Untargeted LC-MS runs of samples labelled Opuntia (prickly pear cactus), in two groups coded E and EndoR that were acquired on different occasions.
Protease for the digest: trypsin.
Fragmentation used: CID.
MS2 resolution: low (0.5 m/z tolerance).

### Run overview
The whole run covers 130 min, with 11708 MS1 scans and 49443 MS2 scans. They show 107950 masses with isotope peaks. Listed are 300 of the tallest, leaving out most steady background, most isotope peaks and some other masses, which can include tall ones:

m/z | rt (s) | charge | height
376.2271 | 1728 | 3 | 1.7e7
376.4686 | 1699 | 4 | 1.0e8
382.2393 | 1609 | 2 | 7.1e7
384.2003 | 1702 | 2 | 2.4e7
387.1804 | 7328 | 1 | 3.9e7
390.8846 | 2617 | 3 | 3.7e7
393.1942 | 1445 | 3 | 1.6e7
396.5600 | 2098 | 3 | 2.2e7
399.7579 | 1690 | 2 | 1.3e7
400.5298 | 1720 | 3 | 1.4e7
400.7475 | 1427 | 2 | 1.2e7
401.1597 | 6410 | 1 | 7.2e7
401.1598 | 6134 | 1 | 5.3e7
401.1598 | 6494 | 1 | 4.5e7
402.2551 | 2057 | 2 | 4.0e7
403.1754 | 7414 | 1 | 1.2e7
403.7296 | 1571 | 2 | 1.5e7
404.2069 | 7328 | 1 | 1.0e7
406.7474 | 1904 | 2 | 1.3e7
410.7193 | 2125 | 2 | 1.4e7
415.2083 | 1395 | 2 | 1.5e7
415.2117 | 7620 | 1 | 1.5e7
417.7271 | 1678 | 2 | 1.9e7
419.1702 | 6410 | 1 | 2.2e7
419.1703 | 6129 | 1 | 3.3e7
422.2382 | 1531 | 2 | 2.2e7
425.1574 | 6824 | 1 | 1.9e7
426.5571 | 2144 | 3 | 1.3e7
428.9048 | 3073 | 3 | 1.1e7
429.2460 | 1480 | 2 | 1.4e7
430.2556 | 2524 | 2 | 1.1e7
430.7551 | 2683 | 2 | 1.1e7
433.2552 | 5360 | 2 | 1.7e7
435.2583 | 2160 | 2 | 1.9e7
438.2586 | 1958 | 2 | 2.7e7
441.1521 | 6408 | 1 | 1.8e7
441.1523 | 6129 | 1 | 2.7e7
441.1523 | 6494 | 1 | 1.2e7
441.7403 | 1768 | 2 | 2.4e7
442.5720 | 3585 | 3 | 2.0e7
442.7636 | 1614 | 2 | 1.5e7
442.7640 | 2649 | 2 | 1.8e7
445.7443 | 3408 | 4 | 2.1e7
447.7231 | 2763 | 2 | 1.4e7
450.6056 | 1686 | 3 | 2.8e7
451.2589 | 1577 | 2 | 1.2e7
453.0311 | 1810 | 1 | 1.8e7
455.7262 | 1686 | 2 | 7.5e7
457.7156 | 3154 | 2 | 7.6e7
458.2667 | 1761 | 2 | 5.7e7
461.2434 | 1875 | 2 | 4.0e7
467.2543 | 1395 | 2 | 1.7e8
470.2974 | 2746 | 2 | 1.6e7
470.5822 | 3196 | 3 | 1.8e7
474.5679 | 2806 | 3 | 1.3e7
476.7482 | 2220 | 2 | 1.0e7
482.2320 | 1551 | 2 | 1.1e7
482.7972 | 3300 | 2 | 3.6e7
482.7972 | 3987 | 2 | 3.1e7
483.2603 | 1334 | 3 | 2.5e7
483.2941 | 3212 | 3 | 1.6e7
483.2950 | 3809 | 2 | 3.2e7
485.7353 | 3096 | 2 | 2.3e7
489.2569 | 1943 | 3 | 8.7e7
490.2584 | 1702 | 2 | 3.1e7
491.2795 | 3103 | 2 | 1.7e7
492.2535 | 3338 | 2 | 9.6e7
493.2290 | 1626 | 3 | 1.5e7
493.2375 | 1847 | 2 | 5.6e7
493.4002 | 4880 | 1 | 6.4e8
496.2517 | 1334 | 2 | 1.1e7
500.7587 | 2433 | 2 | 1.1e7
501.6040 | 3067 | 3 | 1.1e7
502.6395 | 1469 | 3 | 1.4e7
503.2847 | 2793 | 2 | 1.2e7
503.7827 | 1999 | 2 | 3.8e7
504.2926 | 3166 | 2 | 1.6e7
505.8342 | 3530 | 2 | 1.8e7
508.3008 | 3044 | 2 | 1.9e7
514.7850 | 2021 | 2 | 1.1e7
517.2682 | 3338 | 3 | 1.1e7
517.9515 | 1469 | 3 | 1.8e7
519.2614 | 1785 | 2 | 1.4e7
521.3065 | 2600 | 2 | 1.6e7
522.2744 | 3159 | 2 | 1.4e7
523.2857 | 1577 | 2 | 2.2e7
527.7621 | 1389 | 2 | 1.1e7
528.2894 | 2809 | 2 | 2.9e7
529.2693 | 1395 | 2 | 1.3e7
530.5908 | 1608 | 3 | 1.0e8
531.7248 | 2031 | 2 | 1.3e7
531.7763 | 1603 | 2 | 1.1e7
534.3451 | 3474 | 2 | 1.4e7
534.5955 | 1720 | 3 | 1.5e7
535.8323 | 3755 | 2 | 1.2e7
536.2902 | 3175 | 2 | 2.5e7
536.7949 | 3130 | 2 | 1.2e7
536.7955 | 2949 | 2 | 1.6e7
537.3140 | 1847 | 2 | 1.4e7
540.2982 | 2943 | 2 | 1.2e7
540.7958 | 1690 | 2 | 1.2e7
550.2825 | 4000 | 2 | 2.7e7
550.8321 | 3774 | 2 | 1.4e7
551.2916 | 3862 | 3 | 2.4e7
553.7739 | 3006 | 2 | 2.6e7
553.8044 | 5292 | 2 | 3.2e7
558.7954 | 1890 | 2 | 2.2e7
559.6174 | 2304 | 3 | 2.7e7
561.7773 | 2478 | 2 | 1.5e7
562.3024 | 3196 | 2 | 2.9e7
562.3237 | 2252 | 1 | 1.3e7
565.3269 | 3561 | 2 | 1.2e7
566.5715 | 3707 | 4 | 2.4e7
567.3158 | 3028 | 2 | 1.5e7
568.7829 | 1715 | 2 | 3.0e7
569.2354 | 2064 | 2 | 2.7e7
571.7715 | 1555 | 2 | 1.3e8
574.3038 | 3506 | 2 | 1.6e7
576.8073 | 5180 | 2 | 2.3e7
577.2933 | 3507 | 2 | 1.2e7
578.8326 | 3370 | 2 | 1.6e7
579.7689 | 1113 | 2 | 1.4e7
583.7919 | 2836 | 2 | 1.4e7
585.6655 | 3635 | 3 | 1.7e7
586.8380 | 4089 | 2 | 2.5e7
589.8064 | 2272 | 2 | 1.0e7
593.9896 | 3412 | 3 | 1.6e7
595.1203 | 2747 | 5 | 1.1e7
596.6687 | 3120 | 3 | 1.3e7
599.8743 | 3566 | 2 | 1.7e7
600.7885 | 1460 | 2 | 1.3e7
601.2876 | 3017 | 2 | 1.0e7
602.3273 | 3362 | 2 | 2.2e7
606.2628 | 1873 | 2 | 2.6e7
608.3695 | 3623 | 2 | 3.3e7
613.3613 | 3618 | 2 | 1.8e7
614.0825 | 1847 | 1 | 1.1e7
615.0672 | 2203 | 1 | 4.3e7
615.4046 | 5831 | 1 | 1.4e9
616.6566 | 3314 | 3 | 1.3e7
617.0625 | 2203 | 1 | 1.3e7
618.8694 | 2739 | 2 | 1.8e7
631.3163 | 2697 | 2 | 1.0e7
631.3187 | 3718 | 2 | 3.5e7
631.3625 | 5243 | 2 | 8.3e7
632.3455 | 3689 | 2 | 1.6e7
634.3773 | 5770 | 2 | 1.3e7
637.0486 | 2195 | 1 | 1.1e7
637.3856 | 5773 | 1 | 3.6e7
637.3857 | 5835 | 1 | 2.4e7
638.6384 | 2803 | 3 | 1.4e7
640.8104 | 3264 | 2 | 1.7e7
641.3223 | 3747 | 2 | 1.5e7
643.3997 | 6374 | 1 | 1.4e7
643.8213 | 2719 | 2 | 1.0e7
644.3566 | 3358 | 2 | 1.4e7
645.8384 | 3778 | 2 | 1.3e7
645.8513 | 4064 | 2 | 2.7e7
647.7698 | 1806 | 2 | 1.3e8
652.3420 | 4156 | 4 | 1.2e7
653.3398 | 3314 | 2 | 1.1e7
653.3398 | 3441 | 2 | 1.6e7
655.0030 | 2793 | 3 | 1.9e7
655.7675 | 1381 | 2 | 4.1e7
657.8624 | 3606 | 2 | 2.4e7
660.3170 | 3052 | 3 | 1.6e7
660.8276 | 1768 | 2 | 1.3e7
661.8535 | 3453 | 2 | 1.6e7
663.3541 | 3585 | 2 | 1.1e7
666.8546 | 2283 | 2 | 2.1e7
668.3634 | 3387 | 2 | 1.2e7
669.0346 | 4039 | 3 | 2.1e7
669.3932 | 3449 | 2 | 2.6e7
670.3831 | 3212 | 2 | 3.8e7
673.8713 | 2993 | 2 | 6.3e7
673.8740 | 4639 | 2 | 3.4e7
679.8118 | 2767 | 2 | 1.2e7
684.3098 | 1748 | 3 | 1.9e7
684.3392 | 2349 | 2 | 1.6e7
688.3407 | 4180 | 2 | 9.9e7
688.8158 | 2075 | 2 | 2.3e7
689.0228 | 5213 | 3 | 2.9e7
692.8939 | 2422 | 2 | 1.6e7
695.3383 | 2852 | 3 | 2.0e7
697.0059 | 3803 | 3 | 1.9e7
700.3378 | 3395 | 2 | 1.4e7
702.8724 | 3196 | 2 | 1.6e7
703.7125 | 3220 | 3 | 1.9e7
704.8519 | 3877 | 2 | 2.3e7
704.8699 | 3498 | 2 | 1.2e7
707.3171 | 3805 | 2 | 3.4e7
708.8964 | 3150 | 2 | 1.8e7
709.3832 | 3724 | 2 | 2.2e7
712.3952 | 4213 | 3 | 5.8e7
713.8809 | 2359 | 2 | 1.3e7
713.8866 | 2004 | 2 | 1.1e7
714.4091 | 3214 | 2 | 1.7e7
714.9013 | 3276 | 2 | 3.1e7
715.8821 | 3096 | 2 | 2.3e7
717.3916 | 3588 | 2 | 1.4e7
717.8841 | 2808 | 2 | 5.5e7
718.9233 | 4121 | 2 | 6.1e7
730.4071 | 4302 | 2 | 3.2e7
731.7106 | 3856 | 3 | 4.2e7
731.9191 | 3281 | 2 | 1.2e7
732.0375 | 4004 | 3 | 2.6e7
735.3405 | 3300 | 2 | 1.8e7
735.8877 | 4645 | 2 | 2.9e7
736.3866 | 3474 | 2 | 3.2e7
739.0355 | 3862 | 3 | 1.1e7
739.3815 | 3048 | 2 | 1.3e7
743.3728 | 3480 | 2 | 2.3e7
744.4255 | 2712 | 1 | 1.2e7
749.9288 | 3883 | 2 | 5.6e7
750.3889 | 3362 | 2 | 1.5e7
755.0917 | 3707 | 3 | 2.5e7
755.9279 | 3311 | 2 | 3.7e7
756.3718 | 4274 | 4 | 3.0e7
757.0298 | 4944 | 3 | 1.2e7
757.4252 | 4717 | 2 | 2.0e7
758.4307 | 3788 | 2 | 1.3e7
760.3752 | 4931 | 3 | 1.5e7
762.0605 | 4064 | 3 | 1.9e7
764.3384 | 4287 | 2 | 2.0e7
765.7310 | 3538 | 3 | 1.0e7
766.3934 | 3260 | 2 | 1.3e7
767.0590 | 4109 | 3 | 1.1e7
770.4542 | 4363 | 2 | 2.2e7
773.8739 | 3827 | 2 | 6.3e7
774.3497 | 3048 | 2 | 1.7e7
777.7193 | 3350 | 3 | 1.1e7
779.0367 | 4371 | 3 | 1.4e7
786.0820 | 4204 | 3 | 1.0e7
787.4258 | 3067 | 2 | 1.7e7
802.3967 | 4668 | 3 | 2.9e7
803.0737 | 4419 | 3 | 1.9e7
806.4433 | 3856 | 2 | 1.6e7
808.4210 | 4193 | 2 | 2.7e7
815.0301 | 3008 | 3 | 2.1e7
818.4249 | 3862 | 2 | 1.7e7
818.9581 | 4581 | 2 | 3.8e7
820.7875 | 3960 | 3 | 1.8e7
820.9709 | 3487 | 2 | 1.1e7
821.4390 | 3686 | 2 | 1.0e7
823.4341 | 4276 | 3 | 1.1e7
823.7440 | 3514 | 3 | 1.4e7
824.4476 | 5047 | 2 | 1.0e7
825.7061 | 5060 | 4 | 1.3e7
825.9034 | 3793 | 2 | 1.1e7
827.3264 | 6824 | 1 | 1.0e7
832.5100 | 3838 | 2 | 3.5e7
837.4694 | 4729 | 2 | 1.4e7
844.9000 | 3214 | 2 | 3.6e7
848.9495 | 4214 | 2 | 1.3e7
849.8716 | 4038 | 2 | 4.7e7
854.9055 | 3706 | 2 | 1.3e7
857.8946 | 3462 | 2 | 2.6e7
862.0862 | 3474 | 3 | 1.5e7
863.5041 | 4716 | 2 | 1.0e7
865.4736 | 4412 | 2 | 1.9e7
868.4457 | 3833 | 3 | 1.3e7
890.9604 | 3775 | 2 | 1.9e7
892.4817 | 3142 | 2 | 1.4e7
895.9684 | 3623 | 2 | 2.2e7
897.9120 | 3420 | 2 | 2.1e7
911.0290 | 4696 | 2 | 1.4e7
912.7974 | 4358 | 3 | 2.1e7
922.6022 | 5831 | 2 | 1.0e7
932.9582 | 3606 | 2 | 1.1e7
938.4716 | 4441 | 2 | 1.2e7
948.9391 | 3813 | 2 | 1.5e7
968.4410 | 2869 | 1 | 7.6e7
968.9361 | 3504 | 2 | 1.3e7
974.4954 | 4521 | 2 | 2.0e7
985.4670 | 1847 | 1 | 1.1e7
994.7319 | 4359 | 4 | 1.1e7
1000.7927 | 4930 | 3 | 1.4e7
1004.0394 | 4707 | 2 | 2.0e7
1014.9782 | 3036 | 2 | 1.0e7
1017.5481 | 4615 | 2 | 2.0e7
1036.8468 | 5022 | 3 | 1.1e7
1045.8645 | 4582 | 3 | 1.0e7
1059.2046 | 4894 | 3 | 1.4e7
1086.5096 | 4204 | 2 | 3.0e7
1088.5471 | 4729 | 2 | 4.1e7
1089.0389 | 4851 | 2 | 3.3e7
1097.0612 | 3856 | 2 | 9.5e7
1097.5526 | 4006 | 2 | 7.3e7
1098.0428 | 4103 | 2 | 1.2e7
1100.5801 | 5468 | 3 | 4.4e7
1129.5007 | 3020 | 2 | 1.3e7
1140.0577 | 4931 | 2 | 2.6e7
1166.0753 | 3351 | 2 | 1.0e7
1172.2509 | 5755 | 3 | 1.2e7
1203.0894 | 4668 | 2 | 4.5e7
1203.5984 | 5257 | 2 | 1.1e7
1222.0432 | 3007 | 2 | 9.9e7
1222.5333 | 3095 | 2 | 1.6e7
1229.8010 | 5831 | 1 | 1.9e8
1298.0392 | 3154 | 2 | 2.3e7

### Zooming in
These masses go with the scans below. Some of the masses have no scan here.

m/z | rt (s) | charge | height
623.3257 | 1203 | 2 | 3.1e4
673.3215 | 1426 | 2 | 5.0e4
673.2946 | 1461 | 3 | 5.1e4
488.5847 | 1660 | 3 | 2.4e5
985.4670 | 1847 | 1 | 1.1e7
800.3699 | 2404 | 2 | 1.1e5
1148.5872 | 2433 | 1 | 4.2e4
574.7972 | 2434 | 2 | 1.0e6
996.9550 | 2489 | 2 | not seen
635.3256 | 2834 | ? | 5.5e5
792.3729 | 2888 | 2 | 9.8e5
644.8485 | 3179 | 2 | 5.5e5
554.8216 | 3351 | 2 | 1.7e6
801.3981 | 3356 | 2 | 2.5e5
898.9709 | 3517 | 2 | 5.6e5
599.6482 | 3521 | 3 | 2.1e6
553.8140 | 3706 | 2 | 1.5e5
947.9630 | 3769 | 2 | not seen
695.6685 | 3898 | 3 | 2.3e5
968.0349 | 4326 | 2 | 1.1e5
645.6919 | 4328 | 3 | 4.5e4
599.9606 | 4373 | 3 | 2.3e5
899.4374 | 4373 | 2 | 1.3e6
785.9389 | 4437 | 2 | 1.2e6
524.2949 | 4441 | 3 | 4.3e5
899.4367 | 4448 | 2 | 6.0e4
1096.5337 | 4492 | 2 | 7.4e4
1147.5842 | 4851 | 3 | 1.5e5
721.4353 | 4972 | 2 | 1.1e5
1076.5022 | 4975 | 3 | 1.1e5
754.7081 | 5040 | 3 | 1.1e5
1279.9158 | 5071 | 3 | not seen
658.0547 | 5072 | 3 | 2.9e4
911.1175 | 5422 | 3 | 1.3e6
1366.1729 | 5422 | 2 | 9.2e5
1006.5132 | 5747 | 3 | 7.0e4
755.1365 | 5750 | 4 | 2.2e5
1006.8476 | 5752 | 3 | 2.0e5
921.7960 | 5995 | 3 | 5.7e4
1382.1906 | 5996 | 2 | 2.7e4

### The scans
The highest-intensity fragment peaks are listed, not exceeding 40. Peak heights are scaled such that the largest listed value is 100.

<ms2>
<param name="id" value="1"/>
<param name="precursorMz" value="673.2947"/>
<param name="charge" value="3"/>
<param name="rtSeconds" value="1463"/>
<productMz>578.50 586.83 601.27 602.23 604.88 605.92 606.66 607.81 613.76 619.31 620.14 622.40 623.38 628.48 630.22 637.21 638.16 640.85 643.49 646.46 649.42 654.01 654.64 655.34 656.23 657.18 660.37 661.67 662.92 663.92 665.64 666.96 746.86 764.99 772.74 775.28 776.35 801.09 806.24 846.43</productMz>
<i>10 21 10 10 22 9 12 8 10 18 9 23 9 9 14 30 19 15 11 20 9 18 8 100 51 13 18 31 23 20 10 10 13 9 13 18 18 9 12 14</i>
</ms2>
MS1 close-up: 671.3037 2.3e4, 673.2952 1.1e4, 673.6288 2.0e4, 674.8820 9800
Match: GEREEQEANEADGEGEIR (confidence 0.90)
Annotation: {"b11++": 622.40, "b10++": 586.83, "y7": 775.28, "y6": 660.37, "y8": 846.43, "b5": 601.27}

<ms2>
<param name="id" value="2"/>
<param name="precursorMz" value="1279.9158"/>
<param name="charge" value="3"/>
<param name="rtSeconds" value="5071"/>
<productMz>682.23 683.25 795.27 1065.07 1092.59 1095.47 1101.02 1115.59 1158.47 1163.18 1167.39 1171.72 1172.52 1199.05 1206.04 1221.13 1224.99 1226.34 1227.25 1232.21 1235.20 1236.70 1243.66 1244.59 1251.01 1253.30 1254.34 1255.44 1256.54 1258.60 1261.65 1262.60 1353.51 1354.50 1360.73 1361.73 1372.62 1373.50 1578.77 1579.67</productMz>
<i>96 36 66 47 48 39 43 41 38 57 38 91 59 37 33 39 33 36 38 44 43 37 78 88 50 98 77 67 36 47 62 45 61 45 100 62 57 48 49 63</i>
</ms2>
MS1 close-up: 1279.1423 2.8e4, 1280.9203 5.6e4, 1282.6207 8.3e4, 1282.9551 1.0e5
Match: LIGPN[+0.9840]GEENEIDAPDDSYILDSAENAGLELPYSC[+57.0215]R (confidence 0.25) or LIGPNGEENEIDAPDDSYILDSAEN[+0.9840]AGLELPYSC[+57.0215]R (confidence 0.05) or something else (confidence 0.70)
Annotation under the best match: {"y5 or b7": 682.23, "y6": 795.27, "b13": 1353.51, "b26++": 1372.62, "y28++ or b30++": 1578.77, "b13 isotope": 1354.50, "b11": 1167.39}

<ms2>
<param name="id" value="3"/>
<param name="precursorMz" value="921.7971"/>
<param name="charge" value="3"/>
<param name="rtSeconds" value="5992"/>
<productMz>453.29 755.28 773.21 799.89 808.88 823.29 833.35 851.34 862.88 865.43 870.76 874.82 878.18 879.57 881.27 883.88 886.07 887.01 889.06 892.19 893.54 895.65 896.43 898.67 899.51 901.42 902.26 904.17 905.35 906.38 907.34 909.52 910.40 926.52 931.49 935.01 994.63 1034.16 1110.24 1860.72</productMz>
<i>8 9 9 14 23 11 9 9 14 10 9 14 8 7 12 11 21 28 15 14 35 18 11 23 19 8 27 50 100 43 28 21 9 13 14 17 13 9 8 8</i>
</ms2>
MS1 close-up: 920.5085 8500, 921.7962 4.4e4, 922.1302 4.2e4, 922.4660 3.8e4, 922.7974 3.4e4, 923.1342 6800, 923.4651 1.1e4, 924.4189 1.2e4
Match: NFGTTISPWIVTLDALEPFAC[+57.0215]DAPK (confidence 0.60) or something else (confidence 0.40)
Annotation: {"y8": 905.35, "y8 isotope": 906.38, "b15++": 808.88, "b15-H2O++": 799.89, "b16++": 865.43, "b14++": 773.21, "y8++": 453.29}

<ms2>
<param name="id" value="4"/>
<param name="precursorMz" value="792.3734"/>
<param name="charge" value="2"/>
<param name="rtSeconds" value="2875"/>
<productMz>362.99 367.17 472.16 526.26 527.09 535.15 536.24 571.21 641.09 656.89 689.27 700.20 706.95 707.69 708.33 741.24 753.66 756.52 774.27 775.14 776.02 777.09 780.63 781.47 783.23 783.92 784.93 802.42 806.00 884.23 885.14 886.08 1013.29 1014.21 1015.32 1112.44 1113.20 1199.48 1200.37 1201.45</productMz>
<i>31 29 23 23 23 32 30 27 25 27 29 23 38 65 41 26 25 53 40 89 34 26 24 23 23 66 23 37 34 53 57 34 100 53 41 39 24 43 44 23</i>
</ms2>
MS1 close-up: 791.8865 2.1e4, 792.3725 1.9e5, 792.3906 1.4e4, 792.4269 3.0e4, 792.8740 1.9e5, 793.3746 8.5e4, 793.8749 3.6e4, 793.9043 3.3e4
Match: AVTLSVEDQDYMGR (confidence 0.99)
Annotation: {"y8": 1013.29, "y12++": 707.69, "y7": 884.23, "y8 isotope": 1014.21, "y10": 1199.48, "y9": 1112.44, "y3": 362.99, "b4-H2O": 367.17, "y11++": 656.89, "b6": 571.21, "y5": 641.09, "prec-H2O++": 783.23, "b5": 472.16, "y4": 526.26, "b7": 700.20}

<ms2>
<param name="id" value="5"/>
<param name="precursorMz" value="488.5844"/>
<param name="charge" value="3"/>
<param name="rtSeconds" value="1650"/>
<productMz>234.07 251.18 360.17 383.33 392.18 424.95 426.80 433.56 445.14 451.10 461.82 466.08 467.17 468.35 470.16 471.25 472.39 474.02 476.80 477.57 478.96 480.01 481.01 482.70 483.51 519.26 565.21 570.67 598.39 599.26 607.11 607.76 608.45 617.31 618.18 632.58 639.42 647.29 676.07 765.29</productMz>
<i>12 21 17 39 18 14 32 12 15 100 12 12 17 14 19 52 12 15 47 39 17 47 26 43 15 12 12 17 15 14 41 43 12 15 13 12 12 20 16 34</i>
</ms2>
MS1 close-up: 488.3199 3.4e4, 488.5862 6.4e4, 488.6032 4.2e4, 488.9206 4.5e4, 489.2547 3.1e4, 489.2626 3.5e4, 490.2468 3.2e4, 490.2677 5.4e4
Match: LHDRNETLFYR (confidence 0.70) or something else (confidence 0.30)
Annotation: {"y10+++": 451.10, "y9++": 607.76, "prec-H2O+++": 482.70, "b6++": 383.33, "b6": 765.29, "b2": 251.18, "y3-H2O": 467.17, "y10++": 676.07, "y4": 598.39}

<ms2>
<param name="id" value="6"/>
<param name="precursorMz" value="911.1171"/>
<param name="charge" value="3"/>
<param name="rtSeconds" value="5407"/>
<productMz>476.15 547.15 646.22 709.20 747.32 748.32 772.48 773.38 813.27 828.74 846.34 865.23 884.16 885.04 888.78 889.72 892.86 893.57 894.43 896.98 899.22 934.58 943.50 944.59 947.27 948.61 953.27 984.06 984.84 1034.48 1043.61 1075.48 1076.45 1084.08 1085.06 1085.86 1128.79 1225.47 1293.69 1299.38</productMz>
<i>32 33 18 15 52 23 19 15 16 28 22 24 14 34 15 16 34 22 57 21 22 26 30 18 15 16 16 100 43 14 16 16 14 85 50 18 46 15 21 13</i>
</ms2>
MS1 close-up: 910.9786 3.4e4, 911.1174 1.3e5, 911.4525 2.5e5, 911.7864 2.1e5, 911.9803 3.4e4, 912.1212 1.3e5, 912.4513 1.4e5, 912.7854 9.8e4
Match: LPDATFSYFDAADELQTVTVADLTK (confidence 0.90)
Annotation: {"b18-H2O++": 984.06, "b20-H2O++": 1084.08, "y7": 747.32, "b21++": 1128.79, "b16++": 892.86, "y5": 547.15, "y4": 476.15, "b17++": 943.50, "b15++": 828.74, "y7 isotope": 748.32, "y8": 846.34, "b14++": 772.48, "y6": 646.22, "y10": 1075.48, "y9": 947.27, "b19-H2O++": 1034.48, "y10 isotope": 1076.45, "b12": 1299.38}

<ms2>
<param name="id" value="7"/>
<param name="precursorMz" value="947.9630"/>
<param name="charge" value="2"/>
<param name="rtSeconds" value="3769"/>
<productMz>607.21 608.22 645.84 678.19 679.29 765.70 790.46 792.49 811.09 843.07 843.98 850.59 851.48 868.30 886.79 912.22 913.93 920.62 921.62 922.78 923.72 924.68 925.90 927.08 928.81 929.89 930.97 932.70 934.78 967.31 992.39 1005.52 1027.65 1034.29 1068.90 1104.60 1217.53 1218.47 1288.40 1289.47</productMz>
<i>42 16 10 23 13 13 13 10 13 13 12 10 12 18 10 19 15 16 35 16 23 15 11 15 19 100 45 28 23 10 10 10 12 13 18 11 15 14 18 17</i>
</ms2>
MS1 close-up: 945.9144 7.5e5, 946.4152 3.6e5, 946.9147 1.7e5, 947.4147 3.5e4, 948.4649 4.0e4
Match: ESVAQFAQENIAPYAEK (confidence 0.90)
Annotation: {"y5": 607.21, "y6": 678.19, "b12": 1288.40, "b12 isotope": 1289.47, "y5 isotope": 608.22, "b11": 1217.53, "b11 isotope": 1218.47, "y14++": 790.46, "y9": 1034.29, "y6 isotope": 679.29}

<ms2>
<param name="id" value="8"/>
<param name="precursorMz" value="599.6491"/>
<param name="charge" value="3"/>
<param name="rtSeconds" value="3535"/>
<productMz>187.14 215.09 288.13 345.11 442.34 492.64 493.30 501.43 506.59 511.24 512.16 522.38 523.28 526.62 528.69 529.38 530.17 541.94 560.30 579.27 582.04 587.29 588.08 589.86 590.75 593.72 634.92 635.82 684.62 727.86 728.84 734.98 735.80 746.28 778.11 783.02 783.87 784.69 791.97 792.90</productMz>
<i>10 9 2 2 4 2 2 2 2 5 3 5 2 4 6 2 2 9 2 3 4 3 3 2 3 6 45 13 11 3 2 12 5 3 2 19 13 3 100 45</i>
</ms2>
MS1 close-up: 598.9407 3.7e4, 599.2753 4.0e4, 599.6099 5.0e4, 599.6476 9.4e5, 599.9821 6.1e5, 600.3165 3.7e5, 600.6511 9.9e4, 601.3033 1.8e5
Match: TLNTVWAQHLSEELR (confidence 0.99)
Annotation: {"y13++": 791.97, "y10++": 634.92, "y13-H2O++": 783.02, "y12++": 734.98, "y11++": 684.62, "a2": 187.14, "y9++": 541.94, "b2": 215.09, "b5-H2O": 511.24, "y7++": 442.34, "b5": 529.38, "y2": 288.13}

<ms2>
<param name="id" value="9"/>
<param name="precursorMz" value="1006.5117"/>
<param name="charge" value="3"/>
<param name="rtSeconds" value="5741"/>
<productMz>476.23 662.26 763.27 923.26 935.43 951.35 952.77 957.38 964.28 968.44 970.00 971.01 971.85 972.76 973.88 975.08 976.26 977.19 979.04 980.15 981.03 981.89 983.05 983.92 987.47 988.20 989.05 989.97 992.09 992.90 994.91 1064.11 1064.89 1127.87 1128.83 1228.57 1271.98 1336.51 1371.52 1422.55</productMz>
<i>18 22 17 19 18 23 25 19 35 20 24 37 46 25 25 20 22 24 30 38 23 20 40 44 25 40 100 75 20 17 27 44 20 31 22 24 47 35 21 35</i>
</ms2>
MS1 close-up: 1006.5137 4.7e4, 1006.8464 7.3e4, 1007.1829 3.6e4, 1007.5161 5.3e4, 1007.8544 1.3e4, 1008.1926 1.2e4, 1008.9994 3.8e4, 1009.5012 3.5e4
Match: DVGDVDFNKHEAELFLIAIQTVSEATR (confidence 0.90)
Annotation: {"b23++": 1271.98, "b17++": 971.85, "b19++": 1064.11, "b24++": 1336.51, "b26++": 1422.55, "b20++": 1127.87, "y9-NH3": 987.47, "b22++ or a11": 1228.57, "y6": 662.26, "b25++": 1371.52, "y26+++": 968.44, "y4": 476.23, "y25+++": 935.43, "y7": 763.27}

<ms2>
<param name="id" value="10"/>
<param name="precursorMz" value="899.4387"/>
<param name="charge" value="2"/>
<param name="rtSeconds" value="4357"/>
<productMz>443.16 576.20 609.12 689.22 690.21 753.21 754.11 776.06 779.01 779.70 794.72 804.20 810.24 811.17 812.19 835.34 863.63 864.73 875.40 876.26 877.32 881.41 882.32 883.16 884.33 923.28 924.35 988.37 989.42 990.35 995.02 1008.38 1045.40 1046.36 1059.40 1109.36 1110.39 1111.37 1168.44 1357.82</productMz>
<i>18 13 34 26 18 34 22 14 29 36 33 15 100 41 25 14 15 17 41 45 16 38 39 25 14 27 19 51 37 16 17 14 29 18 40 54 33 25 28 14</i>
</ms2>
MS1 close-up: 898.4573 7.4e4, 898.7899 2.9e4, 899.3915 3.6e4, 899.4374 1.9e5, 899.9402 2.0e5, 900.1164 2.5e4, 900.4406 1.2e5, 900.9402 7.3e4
Match: VIAEYIWIGGSGMDMR (confidence 0.90)
Annotation: {"y8": 810.24, "y10": 1109.36, "b8": 988.37, "y8 isotope": 811.17, "b7": 875.40, "b8 isotope": 989.42, "y5": 609.12, "y7": 753.21, "y10 isotope": 1110.39, "b9": 1045.40, "y9": 923.28, "b6": 689.22, "y9 isotope": 924.35, "b9 isotope": 1046.36, "b5": 576.20}

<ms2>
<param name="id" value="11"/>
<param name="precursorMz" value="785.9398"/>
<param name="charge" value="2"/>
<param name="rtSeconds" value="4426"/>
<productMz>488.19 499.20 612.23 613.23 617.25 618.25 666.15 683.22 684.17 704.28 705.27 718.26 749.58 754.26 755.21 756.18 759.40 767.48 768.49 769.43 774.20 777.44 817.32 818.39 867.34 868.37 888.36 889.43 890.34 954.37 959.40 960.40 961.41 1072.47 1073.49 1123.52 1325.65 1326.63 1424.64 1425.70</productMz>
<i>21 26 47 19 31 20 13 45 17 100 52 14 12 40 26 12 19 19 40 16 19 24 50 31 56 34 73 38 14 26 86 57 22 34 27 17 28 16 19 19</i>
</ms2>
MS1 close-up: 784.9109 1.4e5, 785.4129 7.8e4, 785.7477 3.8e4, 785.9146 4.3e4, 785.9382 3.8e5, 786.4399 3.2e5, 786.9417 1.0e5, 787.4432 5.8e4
Match: ALDAQIAALSEEIVK (confidence 0.99)
Annotation: {"y6": 704.28, "y9": 959.40, "y8": 888.36, "y9 isotope": 960.40, "b9": 867.34, "y6 isotope": 705.27, "y7": 817.32, "b6": 612.23, "b7": 683.22, "b8": 754.26, "y8 isotope": 889.43, "y10": 1072.47, "b9 isotope": 868.37, "y7 isotope": 818.39, "y5": 617.25, "b13": 1325.65, "y10 isotope": 1073.49, "b10": 954.37, "b5": 499.20, "y4": 488.19, "b14 isotope": 1425.70, "b6 isotope": 613.23, "b14": 1424.64, "b7 isotope": 684.17, "b13 isotope": 1326.63, "b7-NH3": 666.15}

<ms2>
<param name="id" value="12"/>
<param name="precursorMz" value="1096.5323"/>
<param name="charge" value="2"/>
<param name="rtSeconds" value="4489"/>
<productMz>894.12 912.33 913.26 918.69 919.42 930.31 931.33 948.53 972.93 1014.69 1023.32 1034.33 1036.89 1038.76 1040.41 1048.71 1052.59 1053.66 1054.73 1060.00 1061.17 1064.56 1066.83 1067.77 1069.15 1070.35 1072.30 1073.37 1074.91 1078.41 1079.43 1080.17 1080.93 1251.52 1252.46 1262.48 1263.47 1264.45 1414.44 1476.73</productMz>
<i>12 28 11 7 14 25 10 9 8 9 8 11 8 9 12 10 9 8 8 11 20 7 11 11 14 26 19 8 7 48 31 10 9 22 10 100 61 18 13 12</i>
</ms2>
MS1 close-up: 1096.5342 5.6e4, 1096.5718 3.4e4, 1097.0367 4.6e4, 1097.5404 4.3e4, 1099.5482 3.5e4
Match: DSVATLEDVPFVDNDVTLDK (confidence 0.60) or something else (confidence 0.40)
Annotation: {"y11": 1262.48, "y11 isotope": 1263.47, "b9-H2O": 912.33, "b9": 930.31, "y8": 919.42, "y13": 1476.73, "b9-H2O isotope": 913.26, "b9 isotope": 931.33}

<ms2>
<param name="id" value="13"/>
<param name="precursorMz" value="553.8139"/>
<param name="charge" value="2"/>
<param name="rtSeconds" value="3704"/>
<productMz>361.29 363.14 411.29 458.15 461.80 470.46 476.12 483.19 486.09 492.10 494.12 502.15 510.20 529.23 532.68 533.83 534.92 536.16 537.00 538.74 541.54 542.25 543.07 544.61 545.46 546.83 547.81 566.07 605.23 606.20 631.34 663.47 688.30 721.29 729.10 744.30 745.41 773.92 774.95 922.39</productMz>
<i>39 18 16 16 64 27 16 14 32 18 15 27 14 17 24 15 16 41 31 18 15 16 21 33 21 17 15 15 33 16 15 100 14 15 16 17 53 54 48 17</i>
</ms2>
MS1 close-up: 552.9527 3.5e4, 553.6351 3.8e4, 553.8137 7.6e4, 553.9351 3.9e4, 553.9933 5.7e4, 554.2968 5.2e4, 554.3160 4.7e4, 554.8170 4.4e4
Match: ALFGIELTSR (confidence 0.99)
Annotation: {"y8++": 461.80, "y5": 605.23, "prec-H2O++": 544.61, "b5": 502.15, "y3": 363.14, "y8": 922.39, "b7": 744.30, "y4-H2O": 458.15, "y4": 476.12, "y5 isotope": 606.20, "b6": 631.34}

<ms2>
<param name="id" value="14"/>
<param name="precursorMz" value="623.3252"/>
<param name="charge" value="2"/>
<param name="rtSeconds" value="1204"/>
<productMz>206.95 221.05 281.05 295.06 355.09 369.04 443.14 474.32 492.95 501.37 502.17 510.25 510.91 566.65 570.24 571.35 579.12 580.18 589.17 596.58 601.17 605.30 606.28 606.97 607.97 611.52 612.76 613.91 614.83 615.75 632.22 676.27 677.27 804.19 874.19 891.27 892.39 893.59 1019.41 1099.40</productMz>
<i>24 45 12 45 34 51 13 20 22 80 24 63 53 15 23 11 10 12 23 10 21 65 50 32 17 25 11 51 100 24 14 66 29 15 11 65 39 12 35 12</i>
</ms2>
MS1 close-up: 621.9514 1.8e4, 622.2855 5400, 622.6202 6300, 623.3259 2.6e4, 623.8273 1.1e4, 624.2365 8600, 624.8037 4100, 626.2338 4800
Match: LLQSQSDNNVK (confidence 0.99)
Annotation: {"y6": 676.27, "y8": 891.27, "y9++": 510.25, "prec-H2O++": 613.91, "y5++": 295.06, "y8 isotope": 892.39, "y9": 1019.41, "b3": 355.09, "y6 isotope": 677.27, "y5": 589.17, "b5": 570.24, "y4": 474.32, "y10++": 566.65, "y7": 804.19, "b10": 1099.40, "b5 isotope": 571.35}

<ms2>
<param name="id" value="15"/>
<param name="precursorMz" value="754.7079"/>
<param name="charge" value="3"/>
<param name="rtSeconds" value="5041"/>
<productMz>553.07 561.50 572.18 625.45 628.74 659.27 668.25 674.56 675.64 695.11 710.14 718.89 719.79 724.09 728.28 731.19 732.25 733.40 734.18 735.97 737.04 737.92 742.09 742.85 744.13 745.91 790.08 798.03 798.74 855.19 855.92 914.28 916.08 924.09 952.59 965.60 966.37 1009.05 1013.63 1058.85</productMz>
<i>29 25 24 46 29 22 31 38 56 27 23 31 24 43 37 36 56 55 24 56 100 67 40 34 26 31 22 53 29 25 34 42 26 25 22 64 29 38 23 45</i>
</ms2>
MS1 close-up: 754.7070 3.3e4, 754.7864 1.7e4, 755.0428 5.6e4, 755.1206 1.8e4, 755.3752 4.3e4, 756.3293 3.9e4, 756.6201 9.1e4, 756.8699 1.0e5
Match: VHFPNPEDAIEVFVDGYSVK (confidence 0.90)
Annotation: {"b17++": 965.60, "b14++": 798.03, "b11++": 625.45, "b19++": 1058.85, "y8": 914.28, "b12++": 674.56, "b18++": 1009.05, "y6": 668.25, "y11++": 628.74, "y5": 553.07, "b15++": 855.19, "y10++": 572.18, "y18++ or y9": 1013.63}

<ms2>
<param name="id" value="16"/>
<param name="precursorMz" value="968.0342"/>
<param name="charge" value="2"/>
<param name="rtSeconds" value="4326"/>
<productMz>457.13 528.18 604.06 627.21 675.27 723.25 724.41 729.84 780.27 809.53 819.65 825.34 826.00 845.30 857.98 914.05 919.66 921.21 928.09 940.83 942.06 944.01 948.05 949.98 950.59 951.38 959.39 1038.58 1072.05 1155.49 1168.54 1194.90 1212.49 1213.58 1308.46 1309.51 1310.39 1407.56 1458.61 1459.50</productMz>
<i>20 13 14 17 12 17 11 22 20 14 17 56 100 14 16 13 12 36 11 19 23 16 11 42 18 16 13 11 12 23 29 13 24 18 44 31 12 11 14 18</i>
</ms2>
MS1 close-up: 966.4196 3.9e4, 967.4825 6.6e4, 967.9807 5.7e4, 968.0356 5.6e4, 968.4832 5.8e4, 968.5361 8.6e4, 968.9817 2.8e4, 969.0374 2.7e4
Match: WVPVAGIGPGGVAVAFPNAR (confidence 0.90)
Annotation: {"y18++": 825.34, "y13": 1212.49, "y12": 1155.49, "b8": 780.27, "y4": 457.13, "y13 isotope": 1213.58, "b7": 723.25, "y5": 604.06, "y8": 845.30, "y6": 675.27}

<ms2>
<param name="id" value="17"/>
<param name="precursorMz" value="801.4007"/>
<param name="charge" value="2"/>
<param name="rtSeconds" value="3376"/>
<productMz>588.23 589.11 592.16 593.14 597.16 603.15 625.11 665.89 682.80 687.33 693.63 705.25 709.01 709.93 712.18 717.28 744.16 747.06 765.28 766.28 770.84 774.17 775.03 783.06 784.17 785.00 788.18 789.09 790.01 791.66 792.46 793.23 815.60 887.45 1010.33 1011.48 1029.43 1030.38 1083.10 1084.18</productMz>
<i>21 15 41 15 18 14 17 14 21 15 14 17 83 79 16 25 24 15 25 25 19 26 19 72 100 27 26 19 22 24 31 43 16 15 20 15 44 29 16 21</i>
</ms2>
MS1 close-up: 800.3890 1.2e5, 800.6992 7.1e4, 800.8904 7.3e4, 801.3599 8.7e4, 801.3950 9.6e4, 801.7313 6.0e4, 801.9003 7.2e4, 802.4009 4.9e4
Match: AIWSDPNLIGSGESR (confidence 0.90)
Annotation: {"b7": 784.17, "y10": 1029.43, "prec-NH3++": 793.23, "y6": 592.16, "prec-H2O++": 792.46, "y10 isotope": 1030.38, "b7 isotope": 785.00, "b9": 1010.33, "y7": 705.25, "b9 isotope": 1011.48, "y6 isotope": 593.14}

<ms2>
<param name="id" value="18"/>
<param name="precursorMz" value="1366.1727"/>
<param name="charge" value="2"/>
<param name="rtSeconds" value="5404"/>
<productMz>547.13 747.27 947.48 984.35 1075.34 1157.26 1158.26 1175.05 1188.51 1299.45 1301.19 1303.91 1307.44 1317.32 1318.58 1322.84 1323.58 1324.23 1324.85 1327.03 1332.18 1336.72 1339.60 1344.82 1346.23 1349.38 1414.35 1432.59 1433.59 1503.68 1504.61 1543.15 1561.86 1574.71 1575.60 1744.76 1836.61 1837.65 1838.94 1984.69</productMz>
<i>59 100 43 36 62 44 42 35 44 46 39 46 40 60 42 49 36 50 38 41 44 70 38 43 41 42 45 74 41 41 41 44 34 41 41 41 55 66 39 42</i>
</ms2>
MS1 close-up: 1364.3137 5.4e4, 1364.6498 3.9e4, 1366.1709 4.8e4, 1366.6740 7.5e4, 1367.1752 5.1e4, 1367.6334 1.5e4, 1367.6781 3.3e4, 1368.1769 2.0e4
Same neutral mass as scan 6, in a different charge state and at about the same time. The peaks in common include that scan's b12, y5, y7, y9 and y10.
Match: LPDATFSYFDAADELQTVTVADLTK (confidence 0.90)
Annotation: {"y7": 747.27, "y13": 1432.59, "y17 isotope": 1837.65, "y10": 1075.34, "y12": 1317.32, "y5": 547.13, "y17": 1836.61, "b12": 1299.45, "b13": 1414.35, "y11": 1188.51, "b10": 1157.26, "y9": 947.48, "b18": 1984.69, "y14 isotope": 1504.61, "y14": 1503.68, "y15": 1574.71, "y15 isotope": 1575.60, "y13 isotope": 1433.59}

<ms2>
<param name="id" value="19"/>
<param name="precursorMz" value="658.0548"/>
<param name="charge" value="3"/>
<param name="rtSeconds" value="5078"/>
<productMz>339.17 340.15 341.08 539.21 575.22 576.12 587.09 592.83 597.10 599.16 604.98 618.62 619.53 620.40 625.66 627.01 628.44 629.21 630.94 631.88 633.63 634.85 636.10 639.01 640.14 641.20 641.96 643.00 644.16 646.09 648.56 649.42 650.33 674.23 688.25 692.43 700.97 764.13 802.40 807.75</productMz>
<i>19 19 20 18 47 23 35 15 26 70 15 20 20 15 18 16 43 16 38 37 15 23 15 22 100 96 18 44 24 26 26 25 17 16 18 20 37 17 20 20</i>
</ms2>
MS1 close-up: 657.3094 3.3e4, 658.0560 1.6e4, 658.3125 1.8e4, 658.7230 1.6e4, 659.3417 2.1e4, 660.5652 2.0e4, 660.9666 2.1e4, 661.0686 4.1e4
Match: IDKLPYSIQILLESAIR (confidence 0.35) or something else (confidence 0.65)
Annotation: {"y5": 575.22, "b11++": 643.00, "y5 isotope": 576.12, "b14++": 807.75, "b3-NH3": 340.15, "b3-H2O": 339.17, "y6": 688.25, "b13++": 764.13}

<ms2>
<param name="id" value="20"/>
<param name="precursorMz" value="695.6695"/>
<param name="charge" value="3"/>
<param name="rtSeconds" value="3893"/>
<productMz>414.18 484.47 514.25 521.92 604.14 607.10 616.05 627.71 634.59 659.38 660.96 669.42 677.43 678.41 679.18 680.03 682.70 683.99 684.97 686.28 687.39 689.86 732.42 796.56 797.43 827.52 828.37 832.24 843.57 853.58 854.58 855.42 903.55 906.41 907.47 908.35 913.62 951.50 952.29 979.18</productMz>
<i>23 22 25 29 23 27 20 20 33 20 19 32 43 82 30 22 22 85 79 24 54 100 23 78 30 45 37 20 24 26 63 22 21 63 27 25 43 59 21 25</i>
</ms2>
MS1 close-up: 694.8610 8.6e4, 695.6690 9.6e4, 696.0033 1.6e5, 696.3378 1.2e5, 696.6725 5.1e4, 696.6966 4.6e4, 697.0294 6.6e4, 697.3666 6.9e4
Match: QMGDSGC[+57.0215]HIGPLTWDALVK (confidence 0.90)
Annotation: {"prec-H2O+++": 689.86, "y15++": 827.52, "y17++": 913.62, "y9++": 521.92, "y11++": 607.10, "y18++": 979.18, "b4-H2O": 414.18, "b12++": 627.71, "y7": 832.24}

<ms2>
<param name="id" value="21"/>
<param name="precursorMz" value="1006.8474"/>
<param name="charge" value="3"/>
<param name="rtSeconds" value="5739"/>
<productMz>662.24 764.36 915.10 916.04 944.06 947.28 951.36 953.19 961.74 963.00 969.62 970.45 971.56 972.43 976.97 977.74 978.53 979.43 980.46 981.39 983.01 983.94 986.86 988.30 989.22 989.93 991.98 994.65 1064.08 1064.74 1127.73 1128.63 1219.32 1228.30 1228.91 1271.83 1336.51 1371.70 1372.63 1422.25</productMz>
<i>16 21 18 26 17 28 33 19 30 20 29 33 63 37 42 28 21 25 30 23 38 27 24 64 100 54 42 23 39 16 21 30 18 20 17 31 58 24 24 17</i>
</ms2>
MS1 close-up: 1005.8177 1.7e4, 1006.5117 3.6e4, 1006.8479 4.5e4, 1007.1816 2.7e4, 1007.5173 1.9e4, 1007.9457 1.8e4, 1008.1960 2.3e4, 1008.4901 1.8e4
Match: DVGDVDFNKHEAELFLIAIQTVSEATR with an M+1 precursor (confidence 0.60) or something else (confidence 0.40)
Annotation: {"b24++": 1336.51, "b19++": 1064.08, "b23++": 1271.83, "b25++": 1371.70, "b17-H2O++": 963.00, "b22++": 1228.30, "b22-H2O++": 1219.32, "b26++": 1422.25, "y6": 662.24}

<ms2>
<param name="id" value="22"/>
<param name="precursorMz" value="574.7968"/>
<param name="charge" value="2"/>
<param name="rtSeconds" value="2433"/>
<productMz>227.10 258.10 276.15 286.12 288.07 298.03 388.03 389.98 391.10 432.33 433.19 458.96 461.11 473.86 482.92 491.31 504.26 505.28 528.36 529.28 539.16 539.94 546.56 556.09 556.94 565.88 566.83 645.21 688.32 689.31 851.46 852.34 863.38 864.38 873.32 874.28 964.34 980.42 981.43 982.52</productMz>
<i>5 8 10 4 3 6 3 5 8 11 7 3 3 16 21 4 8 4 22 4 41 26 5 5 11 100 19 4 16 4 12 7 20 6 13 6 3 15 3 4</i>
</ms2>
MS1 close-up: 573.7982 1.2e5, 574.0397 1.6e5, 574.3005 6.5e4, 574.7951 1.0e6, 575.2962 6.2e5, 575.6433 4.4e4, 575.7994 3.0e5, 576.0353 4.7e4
Match: APEYLALDEK (confidence 0.99)
Annotation: {"prec-H2O++": 565.88, "y9++": 539.16, "y6": 688.32, "y8": 980.42, "b8": 873.32, "y7": 851.46, "y2": 276.15, "y2-H2O": 258.10, "y4": 504.26, "y3": 391.10, "y7 isotope": 852.34, "b8 isotope": 874.28, "b3": 298.03, "b5-H2O": 556.09, "b6": 645.21, "y6 isotope": 689.31, "y8 isotope": 981.43, "b4": 461.11, "y5++": 288.07}

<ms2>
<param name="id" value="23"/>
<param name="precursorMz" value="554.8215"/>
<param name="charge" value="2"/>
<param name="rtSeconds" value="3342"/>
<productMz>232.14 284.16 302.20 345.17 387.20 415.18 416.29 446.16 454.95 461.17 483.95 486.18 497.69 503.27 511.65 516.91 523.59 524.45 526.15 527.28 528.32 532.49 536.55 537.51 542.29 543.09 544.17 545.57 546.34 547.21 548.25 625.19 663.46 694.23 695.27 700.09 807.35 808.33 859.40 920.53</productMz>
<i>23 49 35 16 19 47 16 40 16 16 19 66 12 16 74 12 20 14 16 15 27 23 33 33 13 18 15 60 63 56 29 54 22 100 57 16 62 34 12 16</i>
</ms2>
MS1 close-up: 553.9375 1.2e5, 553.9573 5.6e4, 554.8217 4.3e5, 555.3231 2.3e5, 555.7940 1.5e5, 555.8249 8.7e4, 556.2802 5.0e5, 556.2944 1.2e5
Match: TSIIFTTLGR (confidence 0.99)
Annotation: {"y6": 694.23, "y7": 807.35, "prec-H2O++": 545.57, "y6 isotope": 695.27, "y5": 547.21, "b3-H2O": 284.16, "b4": 415.18, "y4": 446.16, "b3": 302.20, "y7 isotope": 808.33, "y2": 232.14, "b6": 663.46, "a4": 387.20, "b4 isotope": 416.29, "y3": 345.17, "y8": 920.53, "b8-H2O": 859.40}

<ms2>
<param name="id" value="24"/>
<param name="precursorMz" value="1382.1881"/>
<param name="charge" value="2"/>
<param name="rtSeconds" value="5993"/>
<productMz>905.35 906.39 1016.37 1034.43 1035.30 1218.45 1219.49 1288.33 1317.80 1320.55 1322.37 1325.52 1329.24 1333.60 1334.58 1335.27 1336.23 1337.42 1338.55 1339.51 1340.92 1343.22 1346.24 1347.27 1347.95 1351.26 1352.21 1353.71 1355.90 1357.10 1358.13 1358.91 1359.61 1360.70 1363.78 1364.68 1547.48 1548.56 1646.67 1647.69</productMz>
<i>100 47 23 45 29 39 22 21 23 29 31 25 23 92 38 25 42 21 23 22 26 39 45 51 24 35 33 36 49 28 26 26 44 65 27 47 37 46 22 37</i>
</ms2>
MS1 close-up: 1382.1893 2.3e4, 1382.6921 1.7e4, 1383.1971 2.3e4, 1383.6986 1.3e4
Match: NFGTTISPWIVTLDALEPFAC[+57.0215]DAPK (confidence 0.90)
Annotation: {"y8": 905.35, "y12": 1333.60, "y8 isotope": 906.39, "y9": 1034.43, "y11": 1218.45, "y12 isotope": 1334.58, "y9 isotope": 1035.30, "y9-H2O": 1016.37, "y15": 1646.67, "y11 isotope": 1219.49}

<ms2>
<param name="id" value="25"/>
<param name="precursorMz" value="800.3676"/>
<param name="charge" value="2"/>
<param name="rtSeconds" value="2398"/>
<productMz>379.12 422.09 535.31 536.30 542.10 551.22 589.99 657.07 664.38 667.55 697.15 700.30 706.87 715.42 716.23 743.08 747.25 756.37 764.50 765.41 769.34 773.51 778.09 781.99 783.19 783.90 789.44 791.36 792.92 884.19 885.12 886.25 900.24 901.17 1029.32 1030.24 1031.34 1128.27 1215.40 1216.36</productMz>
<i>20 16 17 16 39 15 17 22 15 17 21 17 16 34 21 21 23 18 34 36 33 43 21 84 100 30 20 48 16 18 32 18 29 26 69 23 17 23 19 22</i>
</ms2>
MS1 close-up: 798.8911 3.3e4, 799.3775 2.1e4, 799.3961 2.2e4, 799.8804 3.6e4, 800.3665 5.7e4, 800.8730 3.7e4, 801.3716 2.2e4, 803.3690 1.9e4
Compared with scan 4, the neutral mass is about 15.99 Da heavier. The peaks in common include scan 4's b7. Shifted by that mass: scan 4's y3 to 379.12, y4 to 542.10, y5 to 657.07, y7 to 900.24, y8 to 1029.32.
Match: AVTLSVEDQDYM[+15.9949]GR (confidence 0.99)
Annotation: {"y8": 1029.32, "prec-H2O++": 791.36, "y4": 542.10, "y12++": 715.42, "y7": 900.24, "y8 isotope": 1030.24, "y9": 1128.27, "y5": 657.07, "y3": 379.12, "y10": 1215.40, "b7": 700.30}

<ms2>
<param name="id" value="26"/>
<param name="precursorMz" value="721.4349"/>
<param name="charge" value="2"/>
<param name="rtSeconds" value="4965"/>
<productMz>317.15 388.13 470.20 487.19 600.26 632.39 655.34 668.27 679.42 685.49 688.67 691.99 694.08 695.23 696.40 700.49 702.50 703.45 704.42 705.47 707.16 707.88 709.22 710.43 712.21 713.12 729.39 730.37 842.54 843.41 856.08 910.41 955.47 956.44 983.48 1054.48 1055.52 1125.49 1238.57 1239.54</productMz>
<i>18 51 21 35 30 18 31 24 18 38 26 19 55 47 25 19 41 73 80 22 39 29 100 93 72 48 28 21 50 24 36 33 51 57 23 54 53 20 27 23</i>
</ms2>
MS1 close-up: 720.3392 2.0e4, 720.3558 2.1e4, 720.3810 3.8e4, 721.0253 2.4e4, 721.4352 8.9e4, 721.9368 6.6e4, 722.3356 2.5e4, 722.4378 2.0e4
Match: TSAQVILDLIALGK (confidence 0.99)
Annotation: {"prec-H2O++": 712.21, "y10 or b10": 1054.48, "y9": 955.47, "y4": 388.13, "y8": 842.54, "b5": 487.19, "b6": 600.26, "y7": 729.39, "b12": 1238.57, "y8 isotope": 843.41, "b12 isotope": 1239.54, "b5-NH3": 470.20, "b11": 1125.49, "y3": 317.15}

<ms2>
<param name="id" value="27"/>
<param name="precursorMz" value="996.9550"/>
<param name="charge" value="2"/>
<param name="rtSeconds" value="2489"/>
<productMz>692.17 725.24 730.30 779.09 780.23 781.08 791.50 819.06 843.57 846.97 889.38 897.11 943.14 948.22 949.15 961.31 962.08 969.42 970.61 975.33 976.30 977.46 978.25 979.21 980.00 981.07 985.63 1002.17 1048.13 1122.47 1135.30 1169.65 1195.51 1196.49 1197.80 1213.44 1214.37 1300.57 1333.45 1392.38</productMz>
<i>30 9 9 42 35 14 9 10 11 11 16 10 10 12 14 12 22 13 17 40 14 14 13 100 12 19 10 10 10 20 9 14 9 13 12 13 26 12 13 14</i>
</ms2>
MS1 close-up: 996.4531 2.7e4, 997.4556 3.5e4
Match: SVISSQGPTC[+57.0215]PVSPC[+57.0215]MER with an M+1 precursor (confidence 0.90)
Annotation: {"y6": 779.09, "y8": 975.33, "y5": 692.17, "y8 isotope": 976.30, "y11": 1333.45, "b12-NH3": 1196.49, "b12": 1213.44, "b13": 1300.57, "y15++": 846.97, "b12-H2O": 1195.51, "y9": 1135.30}

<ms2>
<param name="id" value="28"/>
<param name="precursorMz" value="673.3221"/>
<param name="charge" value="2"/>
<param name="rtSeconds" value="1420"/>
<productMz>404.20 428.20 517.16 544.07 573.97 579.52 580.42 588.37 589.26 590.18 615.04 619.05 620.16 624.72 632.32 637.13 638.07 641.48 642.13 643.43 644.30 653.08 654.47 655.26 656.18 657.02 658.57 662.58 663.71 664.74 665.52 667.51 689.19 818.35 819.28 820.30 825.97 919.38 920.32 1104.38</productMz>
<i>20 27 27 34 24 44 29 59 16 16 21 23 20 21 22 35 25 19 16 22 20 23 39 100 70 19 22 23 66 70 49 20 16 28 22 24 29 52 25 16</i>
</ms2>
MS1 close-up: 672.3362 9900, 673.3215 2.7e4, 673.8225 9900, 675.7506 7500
Match: VAAGQTGEDLGGDR (confidence 0.99)
Annotation: {"y12++": 588.37, "y9": 919.38, "y8": 818.35, "y5": 517.16, "y9 isotope": 920.32, "y6": 632.32, "y4": 404.20, "y11": 1104.38}

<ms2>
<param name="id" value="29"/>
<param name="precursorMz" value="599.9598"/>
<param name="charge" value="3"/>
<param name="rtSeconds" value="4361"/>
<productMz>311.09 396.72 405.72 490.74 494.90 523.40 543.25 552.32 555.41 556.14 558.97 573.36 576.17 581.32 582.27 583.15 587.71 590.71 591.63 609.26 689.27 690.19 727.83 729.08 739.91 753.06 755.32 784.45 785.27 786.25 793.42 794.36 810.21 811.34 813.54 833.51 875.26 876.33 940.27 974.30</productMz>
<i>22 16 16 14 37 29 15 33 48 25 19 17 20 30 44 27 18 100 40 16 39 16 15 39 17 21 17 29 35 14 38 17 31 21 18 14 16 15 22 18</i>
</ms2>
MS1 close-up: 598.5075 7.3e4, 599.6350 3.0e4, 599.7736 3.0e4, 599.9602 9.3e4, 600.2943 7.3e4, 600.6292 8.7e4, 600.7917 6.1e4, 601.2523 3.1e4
Same neutral mass as scan 10, in a different charge state and at about the same time. Recurring here: scan 10's b5, b7, y5, y7 and y8.
Match: VIAEYIWIGGSGMDMR (confidence 0.98)
Annotation: {"y10++": 555.41, "b6 or b13++": 689.27, "y14++": 793.42, "b8++": 494.90, "y8": 810.21, "y14-H2O++": 784.45, "b9++": 523.40, "y7": 753.06, "b5": 576.17, "y8-H2O++": 396.72, "y8++": 405.72, "y5": 609.26, "b7": 875.26}

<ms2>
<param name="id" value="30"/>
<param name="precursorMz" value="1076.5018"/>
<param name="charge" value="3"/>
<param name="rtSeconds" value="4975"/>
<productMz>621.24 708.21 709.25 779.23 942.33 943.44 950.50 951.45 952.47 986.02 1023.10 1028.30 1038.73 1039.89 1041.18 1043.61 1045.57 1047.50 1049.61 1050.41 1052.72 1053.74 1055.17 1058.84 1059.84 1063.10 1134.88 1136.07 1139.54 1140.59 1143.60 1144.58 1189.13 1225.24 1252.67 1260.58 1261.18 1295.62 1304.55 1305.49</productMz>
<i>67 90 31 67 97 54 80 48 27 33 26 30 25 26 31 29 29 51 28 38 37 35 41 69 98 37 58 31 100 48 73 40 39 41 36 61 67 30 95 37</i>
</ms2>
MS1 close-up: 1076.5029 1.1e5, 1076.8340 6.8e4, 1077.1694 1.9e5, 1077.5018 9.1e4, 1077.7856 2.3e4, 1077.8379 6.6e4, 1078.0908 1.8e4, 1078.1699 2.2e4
Match: LLFLHVQVPDEDGFNDMDSIYASPDDFK (confidence 0.90)
Annotation: {"y20++": 1139.54, "y8": 942.33, "b23++": 1304.55, "y6": 708.21, "b8": 950.50, "b20++": 1143.60, "y5": 621.24, "y7": 779.23, "b22++": 1260.58, "y8 isotope": 943.44, "b9": 1047.50, "b8 isotope": 951.45, "b21++": 1225.24, "y21++": 1189.13, "b17++": 986.02, "y6 isotope": 709.25, "b18++": 1043.61, "y27+++": 1038.73}

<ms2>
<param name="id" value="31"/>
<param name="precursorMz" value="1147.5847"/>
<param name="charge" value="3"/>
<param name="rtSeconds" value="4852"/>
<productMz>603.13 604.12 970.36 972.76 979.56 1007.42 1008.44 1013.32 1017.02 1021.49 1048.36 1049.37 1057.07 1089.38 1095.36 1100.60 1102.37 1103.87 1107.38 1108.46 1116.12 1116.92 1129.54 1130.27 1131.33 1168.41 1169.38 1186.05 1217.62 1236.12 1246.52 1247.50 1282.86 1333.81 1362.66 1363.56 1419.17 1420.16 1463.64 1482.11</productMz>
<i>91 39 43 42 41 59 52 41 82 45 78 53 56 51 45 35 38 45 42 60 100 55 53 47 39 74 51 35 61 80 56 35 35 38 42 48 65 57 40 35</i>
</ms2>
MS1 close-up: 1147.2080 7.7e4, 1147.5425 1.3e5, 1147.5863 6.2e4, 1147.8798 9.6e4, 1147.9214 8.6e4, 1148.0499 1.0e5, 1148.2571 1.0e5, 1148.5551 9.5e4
Match: MFAGAGGALGHPPPDSPTLDTSEQVYISSLALLK (confidence 0.60) or something else (confidence 0.40)
Annotation: {"y23++": 1236.12, "b24++": 1168.41, "b25++": 1217.62, "y9": 1007.42, "y12": 1363.56, "b23++ or y33+++": 1103.87, "b11": 970.36, "b16": 1463.64, "y29++": 1482.11}

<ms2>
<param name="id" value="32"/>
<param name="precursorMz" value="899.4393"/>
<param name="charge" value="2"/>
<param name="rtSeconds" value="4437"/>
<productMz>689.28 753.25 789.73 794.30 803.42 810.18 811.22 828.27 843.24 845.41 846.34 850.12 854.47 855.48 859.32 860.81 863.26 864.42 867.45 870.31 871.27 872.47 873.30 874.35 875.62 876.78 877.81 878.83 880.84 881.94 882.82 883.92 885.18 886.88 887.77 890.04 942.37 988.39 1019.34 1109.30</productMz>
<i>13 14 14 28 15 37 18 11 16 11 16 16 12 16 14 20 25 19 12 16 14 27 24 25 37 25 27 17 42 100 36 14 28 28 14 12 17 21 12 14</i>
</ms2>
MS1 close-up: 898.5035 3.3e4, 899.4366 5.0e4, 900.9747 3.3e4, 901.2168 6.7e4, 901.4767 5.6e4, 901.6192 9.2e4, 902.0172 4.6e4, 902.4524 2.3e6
The same precursor as scan 10. Recurring here: scan 10's b6, b7, b8, y7, y8 and y10.
Match: VIAEYIWIGGSGMDMR (confidence 0.90)
Annotation: {"y8": 810.18, "b7": 875.62, "b7 isotope": 876.78, "b8": 988.39, "y8 isotope": 811.22, "y7": 753.25, "y10": 1109.30, "b6": 689.28}

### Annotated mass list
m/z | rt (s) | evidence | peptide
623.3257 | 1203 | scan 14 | LLQSQSDNNVK
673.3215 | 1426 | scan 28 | VAAGQTGEDLGGDR
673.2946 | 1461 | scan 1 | GEREEQEANEADGEGEIR
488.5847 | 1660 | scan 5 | LHDRNETLFYR (uncertain)
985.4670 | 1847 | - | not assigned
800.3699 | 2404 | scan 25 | AVTLSVEDQDYM[+15.9949]GR
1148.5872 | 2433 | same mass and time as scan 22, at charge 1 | APEYLALDEK
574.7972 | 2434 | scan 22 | APEYLALDEK
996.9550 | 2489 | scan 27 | SVISSQGPTC[+57.0215]PVSPC[+57.0215]MER with an M+1 precursor
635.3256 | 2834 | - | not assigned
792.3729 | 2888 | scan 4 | AVTLSVEDQDYMGR
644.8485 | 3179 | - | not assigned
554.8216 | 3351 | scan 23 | TSIIFTTLGR
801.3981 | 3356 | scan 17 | AIWSDPNLIGSGESR
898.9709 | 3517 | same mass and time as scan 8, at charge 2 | TLNTVWAQHLSEELR
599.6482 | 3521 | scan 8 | TLNTVWAQHLSEELR
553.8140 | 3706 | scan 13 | ALFGIELTSR
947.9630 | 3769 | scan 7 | ESVAQFAQENIAPYAEK
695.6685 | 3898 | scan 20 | QMGDSGC[+57.0215]HIGPLTWDALVK
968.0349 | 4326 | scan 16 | WVPVAGIGPGGVAVAFPNAR
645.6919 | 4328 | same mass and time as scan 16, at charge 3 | WVPVAGIGPGGVAVAFPNAR
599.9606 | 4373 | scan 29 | VIAEYIWIGGSGMDMR
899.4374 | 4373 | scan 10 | VIAEYIWIGGSGMDMR
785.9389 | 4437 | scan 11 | ALDAQIAALSEEIVK
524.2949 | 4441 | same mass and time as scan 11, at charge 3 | ALDAQIAALSEEIVK
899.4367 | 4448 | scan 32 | VIAEYIWIGGSGMDMR
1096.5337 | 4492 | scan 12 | DSVATLEDVPFVDNDVTLDK (uncertain)
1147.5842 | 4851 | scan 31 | MFAGAGGALGHPPPDSPTLDTSEQVYISSLALLK (uncertain)
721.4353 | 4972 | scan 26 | TSAQVILDLIALGK
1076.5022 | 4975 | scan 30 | LLFLHVQVPDEDGFNDMDSIYASPDDFK
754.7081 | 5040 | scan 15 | VHFPNPEDAIEVFVDGYSVK
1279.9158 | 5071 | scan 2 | LIGPN[+0.9840]GEENEIDAPDDSYILDSAENAGLELPYSC[+57.0215]R (only a guess)
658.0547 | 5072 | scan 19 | IDKLPYSIQILLESAIR (only a guess)
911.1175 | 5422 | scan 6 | LPDATFSYFDAADELQTVTVADLTK
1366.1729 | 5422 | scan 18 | LPDATFSYFDAADELQTVTVADLTK
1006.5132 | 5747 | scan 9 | DVGDVDFNKHEAELFLIAIQTVSEATR
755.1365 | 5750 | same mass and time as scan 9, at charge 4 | DVGDVDFNKHEAELFLIAIQTVSEATR
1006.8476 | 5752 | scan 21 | DVGDVDFNKHEAELFLIAIQTVSEATR with an M+1 precursor (uncertain)
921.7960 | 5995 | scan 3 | NFGTTISPWIVTLDALEPFAC[+57.0215]DAPK (uncertain)
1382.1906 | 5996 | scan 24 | NFGTTISPWIVTLDALEPFAC[+57.0215]DAPK